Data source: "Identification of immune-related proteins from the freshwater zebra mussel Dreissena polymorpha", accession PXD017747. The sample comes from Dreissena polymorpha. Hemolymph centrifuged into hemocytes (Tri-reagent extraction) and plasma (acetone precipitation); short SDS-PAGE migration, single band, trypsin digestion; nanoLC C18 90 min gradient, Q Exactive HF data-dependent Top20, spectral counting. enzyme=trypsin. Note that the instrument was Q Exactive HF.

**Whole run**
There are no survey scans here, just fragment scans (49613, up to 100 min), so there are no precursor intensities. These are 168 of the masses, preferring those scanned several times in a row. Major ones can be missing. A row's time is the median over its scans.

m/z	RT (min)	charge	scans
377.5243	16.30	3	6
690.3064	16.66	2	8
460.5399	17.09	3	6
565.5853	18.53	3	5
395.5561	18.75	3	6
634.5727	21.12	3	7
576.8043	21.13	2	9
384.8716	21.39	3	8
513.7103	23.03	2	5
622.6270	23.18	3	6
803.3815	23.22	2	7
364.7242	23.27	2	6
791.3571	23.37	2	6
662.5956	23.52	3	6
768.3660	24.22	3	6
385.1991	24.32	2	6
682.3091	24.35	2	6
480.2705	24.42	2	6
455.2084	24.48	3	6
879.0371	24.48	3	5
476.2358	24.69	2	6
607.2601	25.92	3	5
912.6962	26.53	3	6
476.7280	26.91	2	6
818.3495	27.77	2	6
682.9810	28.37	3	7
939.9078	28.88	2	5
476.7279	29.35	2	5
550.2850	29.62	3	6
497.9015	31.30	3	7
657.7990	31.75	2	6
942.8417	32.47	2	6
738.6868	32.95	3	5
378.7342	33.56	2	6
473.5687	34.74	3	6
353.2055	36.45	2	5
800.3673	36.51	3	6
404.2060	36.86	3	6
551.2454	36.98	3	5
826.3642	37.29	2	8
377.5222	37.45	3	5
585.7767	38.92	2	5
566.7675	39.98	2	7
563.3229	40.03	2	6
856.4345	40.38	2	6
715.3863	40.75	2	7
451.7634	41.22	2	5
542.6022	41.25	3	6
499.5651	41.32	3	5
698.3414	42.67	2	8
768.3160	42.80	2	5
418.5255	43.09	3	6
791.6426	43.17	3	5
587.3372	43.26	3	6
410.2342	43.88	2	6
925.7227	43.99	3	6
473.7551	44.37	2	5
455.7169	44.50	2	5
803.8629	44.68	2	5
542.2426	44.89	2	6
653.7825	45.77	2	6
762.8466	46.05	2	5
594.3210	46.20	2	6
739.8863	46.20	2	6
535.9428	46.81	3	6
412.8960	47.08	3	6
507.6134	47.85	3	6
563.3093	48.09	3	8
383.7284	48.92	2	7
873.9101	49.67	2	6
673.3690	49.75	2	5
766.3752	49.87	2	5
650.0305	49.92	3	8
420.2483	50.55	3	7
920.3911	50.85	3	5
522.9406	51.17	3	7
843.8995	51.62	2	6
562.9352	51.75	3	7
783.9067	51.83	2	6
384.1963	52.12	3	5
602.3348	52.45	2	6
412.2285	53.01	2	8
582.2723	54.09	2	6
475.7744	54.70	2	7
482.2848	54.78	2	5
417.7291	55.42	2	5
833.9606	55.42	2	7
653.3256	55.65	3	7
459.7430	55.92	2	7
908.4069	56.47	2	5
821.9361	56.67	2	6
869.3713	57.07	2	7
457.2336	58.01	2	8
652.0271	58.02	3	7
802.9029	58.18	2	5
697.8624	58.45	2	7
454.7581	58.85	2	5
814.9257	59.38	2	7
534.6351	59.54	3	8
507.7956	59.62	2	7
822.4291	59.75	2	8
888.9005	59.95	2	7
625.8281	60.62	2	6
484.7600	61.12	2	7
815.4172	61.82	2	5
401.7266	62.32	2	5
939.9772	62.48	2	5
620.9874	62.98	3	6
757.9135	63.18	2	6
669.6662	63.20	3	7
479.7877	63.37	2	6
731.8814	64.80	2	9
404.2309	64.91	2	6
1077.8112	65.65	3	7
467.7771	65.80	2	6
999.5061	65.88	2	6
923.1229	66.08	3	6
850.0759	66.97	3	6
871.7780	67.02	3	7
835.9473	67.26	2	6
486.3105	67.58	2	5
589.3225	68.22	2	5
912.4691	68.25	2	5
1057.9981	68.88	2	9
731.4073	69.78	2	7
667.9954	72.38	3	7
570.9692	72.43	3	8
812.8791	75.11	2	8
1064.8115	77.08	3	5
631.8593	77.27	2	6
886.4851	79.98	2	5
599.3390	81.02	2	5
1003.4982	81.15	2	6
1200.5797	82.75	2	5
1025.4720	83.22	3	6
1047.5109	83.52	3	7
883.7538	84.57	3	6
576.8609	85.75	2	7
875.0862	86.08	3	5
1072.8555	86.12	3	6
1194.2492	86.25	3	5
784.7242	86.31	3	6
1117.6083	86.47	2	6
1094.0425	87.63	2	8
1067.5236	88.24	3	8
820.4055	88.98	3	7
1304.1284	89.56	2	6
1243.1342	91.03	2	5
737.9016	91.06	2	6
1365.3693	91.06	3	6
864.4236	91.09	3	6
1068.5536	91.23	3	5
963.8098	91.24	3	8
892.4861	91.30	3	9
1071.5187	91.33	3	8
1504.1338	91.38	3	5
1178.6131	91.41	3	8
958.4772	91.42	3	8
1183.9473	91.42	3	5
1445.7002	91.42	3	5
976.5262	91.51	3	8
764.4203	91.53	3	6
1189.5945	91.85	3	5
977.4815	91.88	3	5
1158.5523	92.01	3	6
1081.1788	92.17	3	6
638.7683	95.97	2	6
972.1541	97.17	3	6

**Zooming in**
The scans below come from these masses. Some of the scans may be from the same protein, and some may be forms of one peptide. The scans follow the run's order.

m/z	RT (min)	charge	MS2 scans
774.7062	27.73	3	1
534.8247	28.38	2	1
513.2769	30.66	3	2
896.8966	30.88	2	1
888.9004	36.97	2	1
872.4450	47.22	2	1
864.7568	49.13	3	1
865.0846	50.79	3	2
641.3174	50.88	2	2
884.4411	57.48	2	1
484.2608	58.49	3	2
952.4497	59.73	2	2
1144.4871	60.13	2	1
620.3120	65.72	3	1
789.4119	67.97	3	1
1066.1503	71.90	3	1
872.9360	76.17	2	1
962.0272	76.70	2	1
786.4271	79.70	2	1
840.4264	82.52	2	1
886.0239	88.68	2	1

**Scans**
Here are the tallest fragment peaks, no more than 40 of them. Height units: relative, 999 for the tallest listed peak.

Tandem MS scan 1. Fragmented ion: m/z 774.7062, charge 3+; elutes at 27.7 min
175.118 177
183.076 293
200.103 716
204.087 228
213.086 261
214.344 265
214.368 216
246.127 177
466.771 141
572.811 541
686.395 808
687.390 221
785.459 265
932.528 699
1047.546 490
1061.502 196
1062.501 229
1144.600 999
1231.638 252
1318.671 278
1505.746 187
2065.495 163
Matched peaks: 686.395 y6 | 785.459 y7 +V | 932.528 y8 +F | 466.771 y8^2 | 1047.546 y9 +D | 1144.600 y10 +P | 572.811 y10^2 | 1231.638 y11 +S | 1318.671 y12 +S | 1061.502 y20^2 | 200.103 b2 +AQ | 183.076 b2-NH3 | 213.086 int PD
Proposed peptides:
1. AQGTESDKADSSPDFVSRPQAK at M+1 - 90%
Protein: Calx-beta domain-containing protein (DPMN_106530, A0A9D4K552)

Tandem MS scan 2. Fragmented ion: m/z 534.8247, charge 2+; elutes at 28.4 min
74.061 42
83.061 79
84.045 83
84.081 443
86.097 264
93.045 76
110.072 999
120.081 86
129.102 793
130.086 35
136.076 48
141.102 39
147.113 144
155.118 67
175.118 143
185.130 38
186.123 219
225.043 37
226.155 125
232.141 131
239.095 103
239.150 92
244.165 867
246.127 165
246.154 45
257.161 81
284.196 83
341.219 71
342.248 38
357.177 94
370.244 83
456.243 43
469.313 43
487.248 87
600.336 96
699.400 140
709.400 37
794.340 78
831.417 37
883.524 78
Matched peaks: 147.113 y1 +K | 244.165 y2 +P | 487.248 y5 +GAD | 600.336 y6 +L | 699.400 y7 +V | 883.524 y9 +AI | 186.123 b2 +GK | 257.161 b3 +A | 370.244 b4 +I | 469.313 b5 +V | 129.102 y1-H2O | 130.086 y1-NH3 | 239.150 b3-H2O | 226.155 b5-H2O^2 | 342.248 a4 | 284.196 int AIV | 341.219 int VLGA | 357.177 int LGAD | 84.081 K-NH3 immonium | 86.097 L/I immonium
Proposed peptides:
1. GKAIVLGADPK - 99%
Protein: Actin-interacting protein 1 (DPMN_067176, A0A9D4BL51)

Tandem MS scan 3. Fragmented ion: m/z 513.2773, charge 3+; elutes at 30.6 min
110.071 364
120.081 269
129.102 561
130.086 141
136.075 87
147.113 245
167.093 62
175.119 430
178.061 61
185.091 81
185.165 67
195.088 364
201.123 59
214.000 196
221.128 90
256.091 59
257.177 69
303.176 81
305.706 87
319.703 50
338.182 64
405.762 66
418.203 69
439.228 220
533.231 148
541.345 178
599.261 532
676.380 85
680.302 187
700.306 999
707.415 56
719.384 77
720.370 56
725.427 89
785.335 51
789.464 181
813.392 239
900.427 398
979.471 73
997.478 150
Matched peaks: 175.119 y1 +R | 338.182 y2 +Y | 439.228 y3 +T | 599.261 y4 +C(+57.02) | 700.306 y5 +T | 813.392 y6 +I | 900.427 y7 +S | 997.478 y8 +P | 129.102 b2^2 +KK | 541.345 b5 +GNL | 319.703 b6^2 +P | 725.427 b7 +S | 979.471 y8-H2O | 707.415 b7-H2O | 185.091 int PS | 201.123 int SI | 136.075 Y immonium
Proposed peptides:
1. KKGNLPSITC(+57.02)TYR - 99%
Protein: Secreted protein (DPMN_123999, A0A9D4GVC5)

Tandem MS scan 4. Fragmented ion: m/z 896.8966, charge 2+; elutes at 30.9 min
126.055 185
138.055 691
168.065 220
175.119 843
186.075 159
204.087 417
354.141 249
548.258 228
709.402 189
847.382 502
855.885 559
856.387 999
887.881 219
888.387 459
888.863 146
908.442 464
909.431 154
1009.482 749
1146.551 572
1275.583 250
Matched peaks: 175.119 y1 +R | 548.258 y4 +NC(+57.02)V | 908.442 y7 +NFV | 1009.482 y8 +T | 1146.551 y9 +H | 1275.583 y10 +E | 354.141 b3-NH3 | 887.881 prec-H2O^2 | 888.387 prec-NH3^2
Proposed peptides:
1. QQNM(+15.99)EHTNFVNC(+57.02)VR - 90%
Protein: Actin-interacting protein 1 (DPMN_067176, A0A9D4BL51)

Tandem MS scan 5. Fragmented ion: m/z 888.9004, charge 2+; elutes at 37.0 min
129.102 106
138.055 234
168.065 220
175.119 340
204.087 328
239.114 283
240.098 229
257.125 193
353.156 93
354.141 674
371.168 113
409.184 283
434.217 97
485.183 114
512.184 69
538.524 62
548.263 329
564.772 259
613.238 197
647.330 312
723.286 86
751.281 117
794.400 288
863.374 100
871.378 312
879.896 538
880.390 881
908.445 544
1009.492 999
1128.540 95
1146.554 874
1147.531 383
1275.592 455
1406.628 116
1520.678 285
Against scan 4, the neutral mass is about 15.99 Da lighter. Recurring here: scan 4's y1, y4, y7, y8, y9 and y10.
Matched peaks: 175.119 y1 +R | 434.217 y3 +C(+57.02)V | 548.263 y4 +N | 647.330 y5 +V | 794.400 y6 +F | 908.445 y7 +N | 1009.492 y8 +T | 1146.554 y9 +H | 1275.592 y10 +E | 1406.628 y11 +M | 1520.678 y12 +N | 257.125 b2 +QQ | 371.168 b3 +N | 1128.540 y9-H2O | 564.772 y9-H2O^2 | 239.114 b2-H2O | 240.098 b2-NH3 | 353.156 b3-H2O | 354.141 b3-NH3 | 485.183 b4-NH3 | 613.238 b5-H2O | 751.281 b6-NH3 | 879.896 prec-H2O^2 | 880.390 prec-NH3^2
Proposed peptides:
1. QQNMEHTNFVNC(+57.02)VR - 99%
Protein: Actin-interacting protein 1 (DPMN_067176, A0A9D4BL51)

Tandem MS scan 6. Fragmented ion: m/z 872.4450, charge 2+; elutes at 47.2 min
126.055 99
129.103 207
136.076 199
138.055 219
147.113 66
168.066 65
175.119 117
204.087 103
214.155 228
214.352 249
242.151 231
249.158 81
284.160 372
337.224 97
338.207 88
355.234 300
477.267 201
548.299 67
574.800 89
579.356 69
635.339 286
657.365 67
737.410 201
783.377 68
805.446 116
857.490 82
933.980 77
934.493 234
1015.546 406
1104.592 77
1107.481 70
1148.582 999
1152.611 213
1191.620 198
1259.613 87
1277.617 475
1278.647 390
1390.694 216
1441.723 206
Matched peaks: 147.113 y1 +K | 477.267 y4 +SKD | 548.299 y5 +A | 635.339 y6 +S | 805.446 y8 +AV | 934.493 y9 +E | 1104.592 y11 +GL | 1191.620 y12 +S | 1278.647 y13 +S | 1441.723 y14 +Y | 129.103 y1-H2O | 284.160 b3-H2O | 136.076 Y immonium
Proposed peptides:
1. STIYSSGLEAVSASKDK at M+1 - 99%
Protein: Actin-interacting protein 1 (DPMN_067176, A0A9D4BL51)

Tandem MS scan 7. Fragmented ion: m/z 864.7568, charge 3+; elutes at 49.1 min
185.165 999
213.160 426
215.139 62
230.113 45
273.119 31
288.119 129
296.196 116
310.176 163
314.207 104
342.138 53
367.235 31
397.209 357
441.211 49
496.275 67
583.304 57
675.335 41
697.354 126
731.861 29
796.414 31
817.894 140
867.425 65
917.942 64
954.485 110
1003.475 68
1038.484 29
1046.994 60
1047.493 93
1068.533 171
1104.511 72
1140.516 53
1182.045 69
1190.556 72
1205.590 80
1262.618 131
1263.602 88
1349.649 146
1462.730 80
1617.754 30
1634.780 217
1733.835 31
Matched peaks: 310.176 y2 +YK | 397.209 y3 +S | 496.275 y4 +V | 583.304 y5 +S | 697.354 y6 +N | 796.414 y7 +V | 954.485 y9 +GT | 1068.533 y10 +N | 1205.590 y11 +H | 1262.618 y12 +G | 1349.649 y13 +S | 675.335 y13^2 | 1462.730 y14 +L | 731.861 y14^2 | 1634.780 y16 +GD | 817.894 y16^2 | 1733.835 y17 +V | 867.425 y17^2 | 917.942 y18^2 +T | 1003.475 y20^2 +GN | 1046.994 y21^2 +S | 1104.511 y22^2 +D | 1190.556 y24^2 +TA | 213.160 b2 +VI | 314.207 b3 +T | 1617.754 y16-NH3 | 1038.484 y21-NH3^2 | 1182.045 y24-NH3^2 | 296.196 b3-H2O | 367.235 b4-H2O | 185.165 a2 | 215.139 int IT | 273.119 int GNT | 288.119 int TAD | 1047.493 y21^2 M+1
Proposed peptides:
1. VITADSGNTVGDLSGHNGTVNSVSYK - 99%
Protein: Actin-interacting protein 1 (DPMN_067176, A0A9D4BL51)

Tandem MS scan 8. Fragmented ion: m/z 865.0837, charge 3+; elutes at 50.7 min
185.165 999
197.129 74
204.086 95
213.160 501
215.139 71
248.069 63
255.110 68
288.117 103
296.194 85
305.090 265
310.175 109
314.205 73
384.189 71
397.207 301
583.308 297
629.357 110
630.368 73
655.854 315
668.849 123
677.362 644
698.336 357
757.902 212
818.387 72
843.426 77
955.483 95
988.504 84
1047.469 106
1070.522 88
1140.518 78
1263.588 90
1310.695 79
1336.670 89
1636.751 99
Compared with scan 7, this peptide measures about 0.98 Da heavier. Shared peaks include scan 7's b2, b3, y2, y3 and y5. Moved by the same mass, divided by the ion's charge: scan 7's y6 to 698.336, y9 to 955.483, y12 to 1263.588, y16^2 to 818.387.
Matched peaks: 310.175 y2 +YK | 397.207 y3 +S | 583.308 y5 +SV | 698.336 y6 +N(+0.98) | 955.483 y9 +GTV | 1263.588 y12 +GHN | 818.387 y16^2 | 1140.518 y23^2 | 213.160 b2 +VI | 314.205 b3 +T | 296.194 b3-H2O | 185.165 a2 | 197.129 int IT-H2O | 215.139 int IT | 288.117 int TAD
Proposed peptides:
1. VITADSGNTVGDLSGHNGTVN(+0.98)SVSYK - 90%
Protein: Actin-interacting protein 1 (DPMN_067176, A0A9D4BL51)

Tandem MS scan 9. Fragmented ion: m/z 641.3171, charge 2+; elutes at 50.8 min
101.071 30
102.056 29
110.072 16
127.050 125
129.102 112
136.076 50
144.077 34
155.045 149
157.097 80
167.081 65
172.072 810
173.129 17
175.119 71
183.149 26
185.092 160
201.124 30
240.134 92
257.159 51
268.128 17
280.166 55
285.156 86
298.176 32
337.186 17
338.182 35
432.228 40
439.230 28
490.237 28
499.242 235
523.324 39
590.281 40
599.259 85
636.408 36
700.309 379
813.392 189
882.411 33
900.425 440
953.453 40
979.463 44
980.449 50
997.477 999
Against scan 3, the neutral mass is about 256.19 Da lighter. The peaks in common include scan 3's y1, y2, y3, y4, y5, y6, y7 and y8. Moved by the same mass: scan 3's b5 to 285.156 (b3 here).
Matched peaks: 175.119 y1 +R | 338.182 y2 +Y | 439.230 y3 +T | 599.259 y4 +C(+57.02) | 700.309 y5 +T | 813.392 y6 +I | 900.425 y7 +S | 997.477 y8 +P | 499.242 y8^2 | 172.072 b2 +GN | 285.156 b3 +L | 882.411 y7-H2O | 979.463 y8-H2O | 980.449 y8-NH3 | 490.237 y8-H2O^2 | 155.045 b2-NH3 | 268.128 b3-NH3 | 144.077 a2 | 257.159 a3 | 157.097 int PS-CO | 167.081 int PS-H2O | 173.129 int SI-CO | 185.092 int PS | 201.124 int SI | 280.166 int LPS-H2O | 298.176 int LPS | 136.076 Y immonium
Proposed peptides:
1. GNLPSITC(+57.02)TYR - 99%
Protein: Secreted protein (DPMN_123999, A0A9D4GVC5)

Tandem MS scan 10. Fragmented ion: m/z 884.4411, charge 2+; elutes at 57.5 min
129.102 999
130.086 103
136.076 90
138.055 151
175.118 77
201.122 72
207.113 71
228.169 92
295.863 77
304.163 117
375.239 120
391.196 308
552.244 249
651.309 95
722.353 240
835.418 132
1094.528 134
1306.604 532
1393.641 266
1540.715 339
Matched peaks: 552.244 y5 | 651.309 y6 +V | 722.353 y7 +A | 835.418 y8 +L | 1094.528 y11 +GAM | 1306.604 y13 +PD | 1393.641 y14 +S | 1540.715 y15 +F | 228.169 b2 +VK | 375.239 b3 +F | 129.102 y1-H2O | 130.086 y1-NH3
Proposed peptides:
1. VKFSPDGAMLAVC(+57.02)TGSK - 99%
Protein: Actin-interacting protein 1 (DPMN_067176, A0A9D4BL51)

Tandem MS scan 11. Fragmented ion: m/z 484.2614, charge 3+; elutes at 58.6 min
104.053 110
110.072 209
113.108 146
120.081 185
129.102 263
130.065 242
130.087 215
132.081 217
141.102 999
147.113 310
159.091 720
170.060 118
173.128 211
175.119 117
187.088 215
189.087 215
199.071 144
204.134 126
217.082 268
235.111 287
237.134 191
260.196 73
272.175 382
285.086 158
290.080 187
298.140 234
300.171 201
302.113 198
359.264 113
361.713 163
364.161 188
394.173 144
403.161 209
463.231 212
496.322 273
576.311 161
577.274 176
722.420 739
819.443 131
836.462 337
Matched peaks: 147.113 y1 +K | 260.196 y2 +L | 359.264 y3 +V | 496.322 y4 +H | 722.420 y6 +PE | 361.713 y6^2 | 836.462 y7 +N | 576.311 y10^2 +DTV | 300.171 b2 +IW | 129.102 y1-H2O | 130.087 y1-NH3 | 819.443 y7-NH3 | 272.175 a2 | 189.087 int DT-CO | 199.071 int DT-H2O | 217.082 int DT | 237.134 int HV | 302.113 int WD | 364.161 int PEH | 403.161 int WDT | 463.231 int PEHV | 110.072 H immonium | 159.091 W immonium
Proposed peptides:
1. IWDTVNPEHVLK - 99%
Protein: Actin-interacting protein 1 (DPMN_067176, A0A9D4BL51)

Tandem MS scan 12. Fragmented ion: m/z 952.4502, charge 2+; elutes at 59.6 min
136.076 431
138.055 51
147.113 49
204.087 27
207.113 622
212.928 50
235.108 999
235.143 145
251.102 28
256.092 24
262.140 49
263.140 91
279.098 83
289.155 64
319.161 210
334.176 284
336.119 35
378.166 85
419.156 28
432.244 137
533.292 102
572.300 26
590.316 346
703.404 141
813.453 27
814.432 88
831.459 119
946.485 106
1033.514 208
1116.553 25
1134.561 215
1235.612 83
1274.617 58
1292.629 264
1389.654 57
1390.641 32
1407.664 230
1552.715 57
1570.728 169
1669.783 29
Matched peaks: 147.113 y1 +K | 262.140 y2 +D | 319.161 y3 +G | 432.244 y4 +L | 533.292 y5 +T | 590.316 y6 +G | 703.404 y7 +L | 831.459 y8 +Q | 946.485 y9 +D | 1033.514 y10 +S | 1134.561 y11 +T | 1235.612 y12 +T | 1292.629 y13 +G | 1407.664 y14 +D | 1570.728 y15 +Y | 1669.783 y16 +V | 235.108 b2 +AY | 334.176 b3 +V | 572.300 y6-H2O | 813.453 y8-H2O | 814.432 y8-NH3 | 1116.553 y11-H2O | 1274.617 y13-H2O | 1389.654 y14-H2O | 1390.641 y14-NH3 | 1552.715 y15-H2O | 207.113 a2 | 235.143 int YV-CO | 251.102 int YD-CO | 263.140 int YV | 279.098 int YD | 336.119 int YDG | 378.166 int VYD | 136.076 Y immonium
Proposed peptides:
1. AYVYDGTTSDQLGTLGDK - 99%
Protein: Actin-interacting protein 1 (DPMN_067176, A0A9D4BL51)

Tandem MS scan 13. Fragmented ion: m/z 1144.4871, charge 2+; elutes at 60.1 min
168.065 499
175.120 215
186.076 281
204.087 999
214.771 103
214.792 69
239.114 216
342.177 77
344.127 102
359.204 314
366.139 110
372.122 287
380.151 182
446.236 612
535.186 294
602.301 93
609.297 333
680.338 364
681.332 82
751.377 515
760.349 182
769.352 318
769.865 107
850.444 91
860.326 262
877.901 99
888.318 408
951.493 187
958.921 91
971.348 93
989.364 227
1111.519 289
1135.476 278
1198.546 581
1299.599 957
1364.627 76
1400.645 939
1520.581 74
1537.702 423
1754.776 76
Matched peaks: 175.120 y1 +R | 359.204 y3 +PS | 446.236 y4 +S | 609.297 y5 +Y | 680.338 y6 +A | 751.377 y7 +A | 850.444 y8 +V | 951.493 y9 +T | 1111.519 y10 +C(+57.02) | 1198.546 y11 +S | 1299.599 y12 +T | 1400.645 y13 +T | 1537.702 y14 +H | 769.352 y14^2 | 958.921 y17^2 +YSE | 372.122 b3 +C(+39.99)DI | 535.186 b4 +Y | 888.318 b7 +SEH | 989.364 b8 +T | 342.177 y3-NH3 | 760.349 y14-H2O^2 | 971.348 b8-H2O | 344.127 a3 | 860.326 a7 | 1135.476 prec-H2O^2 | 239.114 int HT
Proposed peptides:
1. C(+39.99)DIYSEHTTSC(+57.02)TVAAYSPSR - 70%
Protein: Actin-interacting protein 1 (DPMN_067176, A0A9D4BL51), if the peptide is right

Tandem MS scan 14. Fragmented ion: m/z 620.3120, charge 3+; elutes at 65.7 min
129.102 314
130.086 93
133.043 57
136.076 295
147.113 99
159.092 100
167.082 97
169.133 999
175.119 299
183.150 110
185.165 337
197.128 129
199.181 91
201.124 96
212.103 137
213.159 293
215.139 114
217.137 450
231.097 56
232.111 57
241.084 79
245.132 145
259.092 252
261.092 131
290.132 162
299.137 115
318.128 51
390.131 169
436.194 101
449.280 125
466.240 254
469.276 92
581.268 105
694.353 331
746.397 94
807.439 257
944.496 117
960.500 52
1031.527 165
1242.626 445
Matched peaks: 175.119 y1 +R | 466.240 y3 +QY | 581.268 y4 +D | 694.353 y5 +L | 807.439 y6 +I | 944.496 y7 +H | 1031.527 y8 +S | 1242.626 y10 +PN | 245.132 b2 +LM | 217.137 a2 | 299.137 int PNS | 390.131 int MEE | 436.194 int PNSH | 136.076 Y immonium
Proposed peptides:
1. LMEEIPNSHILDQYR at M+1 - 99%
Protein: Cystathionine beta-synthase (DPMN_058196, A0A9D4C1J5)

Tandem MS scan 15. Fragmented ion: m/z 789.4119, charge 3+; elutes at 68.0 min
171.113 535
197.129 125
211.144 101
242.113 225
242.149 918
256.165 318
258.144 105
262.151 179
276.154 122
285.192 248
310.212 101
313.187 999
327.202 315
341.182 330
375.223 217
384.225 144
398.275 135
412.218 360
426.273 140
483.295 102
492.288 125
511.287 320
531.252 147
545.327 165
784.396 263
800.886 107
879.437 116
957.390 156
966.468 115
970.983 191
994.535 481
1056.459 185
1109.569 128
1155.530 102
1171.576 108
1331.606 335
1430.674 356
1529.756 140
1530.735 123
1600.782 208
Matched peaks: 276.154 y2 +EK | 375.223 y3 +V | 545.327 y5 +AV | 1171.576 y10 | 1331.606 y11 +C(+57.02) | 1430.674 y12 +V | 1529.756 y13 +V | 1600.782 y14 +A | 800.886 y14^2 | 970.983 y18^2 | 171.113 b2 +AV | 242.149 b3 +A | 313.187 b4 +A | 426.273 b5 +L | 258.144 y2-H2O | 285.192 a4 | 398.275 a5 | 211.144 int LP | 242.113 int PSG | 256.165 int AAL | 327.202 int GVAV | 341.182 int PSGV | 412.218 int PSGVA | 511.287 int PSGVAV
Proposed peptides:
1. AVAALPSGVAVVC(+57.02)C(+57.02)ESHIAVVEK - 99%
Protein: Actin-interacting protein 1 (DPMN_067176, A0A9D4BL51)

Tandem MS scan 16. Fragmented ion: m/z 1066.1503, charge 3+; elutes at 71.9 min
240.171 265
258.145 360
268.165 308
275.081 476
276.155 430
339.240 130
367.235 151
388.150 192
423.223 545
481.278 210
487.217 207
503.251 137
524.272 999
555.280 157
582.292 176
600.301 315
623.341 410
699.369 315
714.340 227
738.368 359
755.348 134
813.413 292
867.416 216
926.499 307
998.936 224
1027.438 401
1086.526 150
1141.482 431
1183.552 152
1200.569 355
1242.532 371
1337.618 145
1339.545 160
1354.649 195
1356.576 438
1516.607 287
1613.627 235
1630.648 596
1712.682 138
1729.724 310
Matched peaks: 276.155 y2 +EK | 423.223 y3 +F | 524.272 y4 +T | 623.341 y5 +V | 738.368 y6 +D | 867.416 y7 +E | 1027.438 y8 +C(+57.02) | 1141.482 y9 +N | 1242.532 y10 +T | 1356.576 y11 +N | 1516.607 y12 +C(+57.02) | 1630.648 y13 +N | 1729.724 y14 +V | 998.936 y17^2 +PGI | 600.301 b6 | 699.369 b7 +V | 813.413 b8 +N | 926.499 b9 +L | 1086.526 b10 +C(+57.02) | 1200.569 b11 +N | 1354.649 b13 +PG | 258.145 y2-H2O | 1339.545 y11-NH3 | 1613.627 y13-NH3 | 1712.682 y14-NH3 | 582.292 b6-H2O | 1183.552 b11-NH3 | 1337.618 b13-NH3 | 268.165 int PGI | 275.081 int C(+57.02)N | 367.235 int PGIV | 388.150 int SGDQ | 481.278 int PGIVN
Proposed peptides:
1. VLSGDQVNLC(+57.02)NPGIVNC(+57.02)NTNC(+57.02)EDVTFEK - 99%
Protein: Secreted protein (DPMN_123999, A0A9D4GVC5)

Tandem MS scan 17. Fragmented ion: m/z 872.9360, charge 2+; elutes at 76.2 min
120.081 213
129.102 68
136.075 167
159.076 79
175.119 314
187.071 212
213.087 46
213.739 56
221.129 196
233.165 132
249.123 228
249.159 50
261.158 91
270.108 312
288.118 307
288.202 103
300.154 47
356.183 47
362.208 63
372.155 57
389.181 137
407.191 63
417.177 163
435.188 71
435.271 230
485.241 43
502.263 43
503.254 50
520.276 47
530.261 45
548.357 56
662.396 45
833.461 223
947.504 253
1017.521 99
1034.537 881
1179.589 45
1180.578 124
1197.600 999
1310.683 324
Matched peaks: 175.119 y1 +R | 288.202 y2 +I | 435.271 y3 +F | 548.357 y4 +I | 662.396 y5 +N | 833.461 y7 +GN | 947.504 y8 +N | 1034.537 y9 +S | 1197.600 y10 +Y | 1310.683 y11 +L | 187.071 b2 +GE | 288.118 b3 +T | 435.188 b4 +F | 1179.589 y10-H2O | 1180.578 y10-NH3 | 270.108 b3-H2O | 417.177 b4-H2O | 530.261 b5-H2O | 159.076 a2 | 407.191 a4 | 221.129 int TF-CO | 233.165 int FL-CO | 249.123 int TF | 261.158 int FL | 362.208 int TFL | 120.081 F immonium | 136.075 Y immonium
Proposed peptides:
1. GETFLYSNGNNIFIR - 99%
Protein: Actin-interacting protein 1 (DPMN_067176, A0A9D4BL51)

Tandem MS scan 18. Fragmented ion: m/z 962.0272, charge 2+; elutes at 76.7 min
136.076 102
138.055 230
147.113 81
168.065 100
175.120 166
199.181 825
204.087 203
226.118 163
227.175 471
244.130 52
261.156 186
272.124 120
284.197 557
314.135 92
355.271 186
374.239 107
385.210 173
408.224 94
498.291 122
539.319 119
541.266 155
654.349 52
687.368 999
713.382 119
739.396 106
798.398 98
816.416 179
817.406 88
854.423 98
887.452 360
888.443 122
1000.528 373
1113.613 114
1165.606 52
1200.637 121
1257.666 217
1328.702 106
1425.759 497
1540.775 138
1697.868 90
Matched peaks: 147.113 y1 +K | 261.156 y2 +N | 374.239 y3 +I | 687.368 y6 +PSE | 816.416 y7 +E | 887.452 y8 +A | 1000.528 y9 +L | 1113.613 y10 +I | 1200.637 y11 +S | 1257.666 y12 +G | 1328.702 y13 +A | 1425.759 y14 +P | 713.382 y14^2 | 1540.775 y15 +D | 227.175 b2 +II | 284.197 b3 +G | 498.291 b5 +VD | 244.130 y2-NH3 | 798.398 y7-H2O | 199.181 a2 | 226.118 int PAG | 272.124 int GVD | 314.135 int EPS | 385.210 int IGVD | 539.319 int PAGSIL
Proposed peptides:
1. IIGVDPAGSILAEPSEINK - 99%
Protein: Cystathionine beta-synthase (DPMN_058196, A0A9D4C1J5)

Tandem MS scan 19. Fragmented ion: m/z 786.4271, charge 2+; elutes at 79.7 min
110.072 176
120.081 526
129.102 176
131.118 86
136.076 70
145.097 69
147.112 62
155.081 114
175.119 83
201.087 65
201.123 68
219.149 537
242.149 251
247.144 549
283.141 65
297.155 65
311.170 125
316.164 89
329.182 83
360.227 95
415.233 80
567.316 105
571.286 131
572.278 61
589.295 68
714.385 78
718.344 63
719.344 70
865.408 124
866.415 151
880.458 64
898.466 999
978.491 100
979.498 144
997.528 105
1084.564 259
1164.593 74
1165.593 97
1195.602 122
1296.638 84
Matched peaks: 147.112 y1 +K | 567.316 y5 | 714.385 y6 +F | 898.466 y8 +PS | 997.528 y9 +V | 1084.564 y10 +S | 247.144 b2 +FV | 360.227 b3 +L | 129.102 y1-H2O | 880.458 y8-H2O | 1195.602 y11-NH3 | 219.149 a2 | 201.123 int SL | 242.149 int LQ | 311.170 int LQS-H2O | 329.182 int LQS | 589.295 int PSFGSL | 120.081 F immonium | 136.076 Y immonium
Proposed peptides:
1. FVLQSVPSFGSLYK - 99%
Protein: Calx-beta domain-containing protein (DPMN_106530, A0A9D4K552)

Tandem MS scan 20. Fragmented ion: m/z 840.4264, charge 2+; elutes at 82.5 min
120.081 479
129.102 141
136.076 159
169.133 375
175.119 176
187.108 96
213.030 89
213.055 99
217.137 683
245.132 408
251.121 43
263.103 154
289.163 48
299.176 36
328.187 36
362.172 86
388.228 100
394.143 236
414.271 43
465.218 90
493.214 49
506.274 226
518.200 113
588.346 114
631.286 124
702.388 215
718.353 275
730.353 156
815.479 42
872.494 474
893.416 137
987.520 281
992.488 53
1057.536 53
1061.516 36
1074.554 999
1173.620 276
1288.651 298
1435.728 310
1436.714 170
Matched peaks: 175.119 y1 +R | 289.163 y2 +N | 388.228 y3 +V | 588.346 y5 +SL | 702.388 y6 +N | 815.479 y7 +L | 872.494 y8 +G | 987.520 y9 +D | 1074.554 y10 +S | 1173.620 y11 +V | 1288.651 y12 +D | 1435.728 y13 +F | 245.132 b2 +IM | 1057.536 y10-NH3 | 217.137 a2 | 187.108 int VS | 263.103 int FD | 362.172 int FDV | 394.143 int MFD | 493.214 int MFDV | 120.081 F immonium
Proposed peptides:
1. IMFDVSDGLNSLVNR - 99%
Protein: Calx-beta domain-containing protein (DPMN_106530, A0A9D4K552)

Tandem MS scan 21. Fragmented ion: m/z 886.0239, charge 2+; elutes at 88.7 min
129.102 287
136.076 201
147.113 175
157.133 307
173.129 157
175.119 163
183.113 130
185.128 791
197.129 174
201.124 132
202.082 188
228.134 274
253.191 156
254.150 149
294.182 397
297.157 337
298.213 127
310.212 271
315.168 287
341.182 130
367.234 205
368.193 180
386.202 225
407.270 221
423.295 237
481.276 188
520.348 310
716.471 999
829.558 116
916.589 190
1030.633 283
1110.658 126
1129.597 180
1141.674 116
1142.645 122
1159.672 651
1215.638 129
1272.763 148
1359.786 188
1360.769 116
Matched peaks: 147.113 y1 +K | 294.182 y2 +F | 407.270 y3 +L | 520.348 y4 +L | 716.471 y6 +PV | 829.558 y7 +L | 916.589 y8 +S | 1030.633 y9 +N | 1159.672 y10 +E | 1272.763 y11 +I | 1359.786 y12 +S | 185.128 b2 +IA | 298.213 b3 +L | 129.102 y1-H2O | 1141.674 y10-H2O | 1142.645 y10-NH3 | 481.276 b5-H2O | 157.133 a2 | 173.129 int SI-CO | 183.113 int SI-H2O | 197.129 int PV | 201.124 int SI | 202.082 int NS | 228.134 int LN | 297.157 int LNS-H2O | 310.212 int LPV | 315.168 int LNS | 386.202 int ALNS | 423.295 int LPVL
Proposed peptides:
1. IALNSIENSLPVLLFK - 99%
Protein: Calx-beta domain-containing protein (DPMN_106530, A0A9D4K552)

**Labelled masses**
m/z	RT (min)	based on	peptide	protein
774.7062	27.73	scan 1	AQGTESDKADSSPDFVSRPQAK at M+1	Calx-beta domain-containing protein (A0A9D4K552)
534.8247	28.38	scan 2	GKAIVLGADPK	Actin-interacting protein 1 (A0A9D4BL51)
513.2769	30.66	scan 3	KKGNLPSITC(+57.02)TYR	Secreted protein (A0A9D4GVC5)
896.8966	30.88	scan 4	QQNM(+15.99)EHTNFVNC(+57.02)VR	Actin-interacting protein 1 (A0A9D4BL51)
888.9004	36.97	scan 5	QQNMEHTNFVNC(+57.02)VR	Actin-interacting protein 1 (A0A9D4BL51)
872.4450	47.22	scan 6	STIYSSGLEAVSASKDK at M+1	Actin-interacting protein 1 (A0A9D4BL51)
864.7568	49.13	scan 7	VITADSGNTVGDLSGHNGTVNSVSYK	Actin-interacting protein 1 (A0A9D4BL51)
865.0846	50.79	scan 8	VITADSGNTVGDLSGHNGTVN(+0.98)SVSYK	Actin-interacting protein 1 (A0A9D4BL51)
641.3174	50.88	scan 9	GNLPSITC(+57.02)TYR	Secreted protein (A0A9D4GVC5)
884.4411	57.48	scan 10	VKFSPDGAMLAVC(+57.02)TGSK	Actin-interacting protein 1 (A0A9D4BL51)
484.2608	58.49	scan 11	IWDTVNPEHVLK	Actin-interacting protein 1 (A0A9D4BL51)
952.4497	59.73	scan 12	AYVYDGTTSDQLGTLGDK	Actin-interacting protein 1 (A0A9D4BL51)
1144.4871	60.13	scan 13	C(+39.99)DIYSEHTTSC(+57.02)TVAAYSPSR (uncertain)	Actin-interacting protein 1 (A0A9D4BL51), if the peptide is right
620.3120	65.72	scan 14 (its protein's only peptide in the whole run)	LMEEIPNSHILDQYR at M+1	Cystathionine beta-synthase (A0A9D4C1J5) (rests on one peptide)
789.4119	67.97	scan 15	AVAALPSGVAVVC(+57.02)C(+57.02)ESHIAVVEK	Actin-interacting protein 1 (A0A9D4BL51)
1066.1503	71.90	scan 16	VLSGDQVNLC(+57.02)NPGIVNC(+57.02)NTNC(+57.02)EDVTFEK	Secreted protein (A0A9D4GVC5)
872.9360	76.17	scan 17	GETFLYSNGNNIFIR	Actin-interacting protein 1 (A0A9D4BL51)
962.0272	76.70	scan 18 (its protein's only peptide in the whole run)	IIGVDPAGSILAEPSEINK	Cystathionine beta-synthase (A0A9D4C1J5) (rests on one peptide)
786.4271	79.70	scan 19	FVLQSVPSFGSLYK	Calx-beta domain-containing protein (A0A9D4K552)
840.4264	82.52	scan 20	IMFDVSDGLNSLVNR	Calx-beta domain-containing protein (A0A9D4K552)
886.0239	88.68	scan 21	IALNSIENSLPVLLFK	Calx-beta domain-containing protein (A0A9D4K552)

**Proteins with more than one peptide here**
- Scans 1, 19, 20 and 21: 4 peptides of Calx-beta domain-containing protein (DPMN_106530, A0A9D4K552). These scans cover residues 789-802, 1192-1206, 1323-1338 and 1722-1743 of its 1802 residues.
- Scans 2, 4, 5, 6, 7, 8, 10, 11, 12, 15 and 17: 9 peptides of Actin-interacting protein 1 (DPMN_067176, A0A9D4BL51). These scans cover residues 19-44, 85-96, 131-156, 184-197, 214-231, 336-352, 412-434 and 492-508 of its 607 residues. Scan 13 may belong here too.
- Scans 3, 9 and 16: 3 peptides of Secreted protein (DPMN_123999, A0A9D4GVC5). These scans cover residues 59-71 and 95-122 of its 144 residues.
- Scans 14 and 18: 2 peptides of Cystathionine beta-synthase (DPMN_058196, A0A9D4C1J5). These scans cover residues 187-201 and 254-272 of its 387 residues.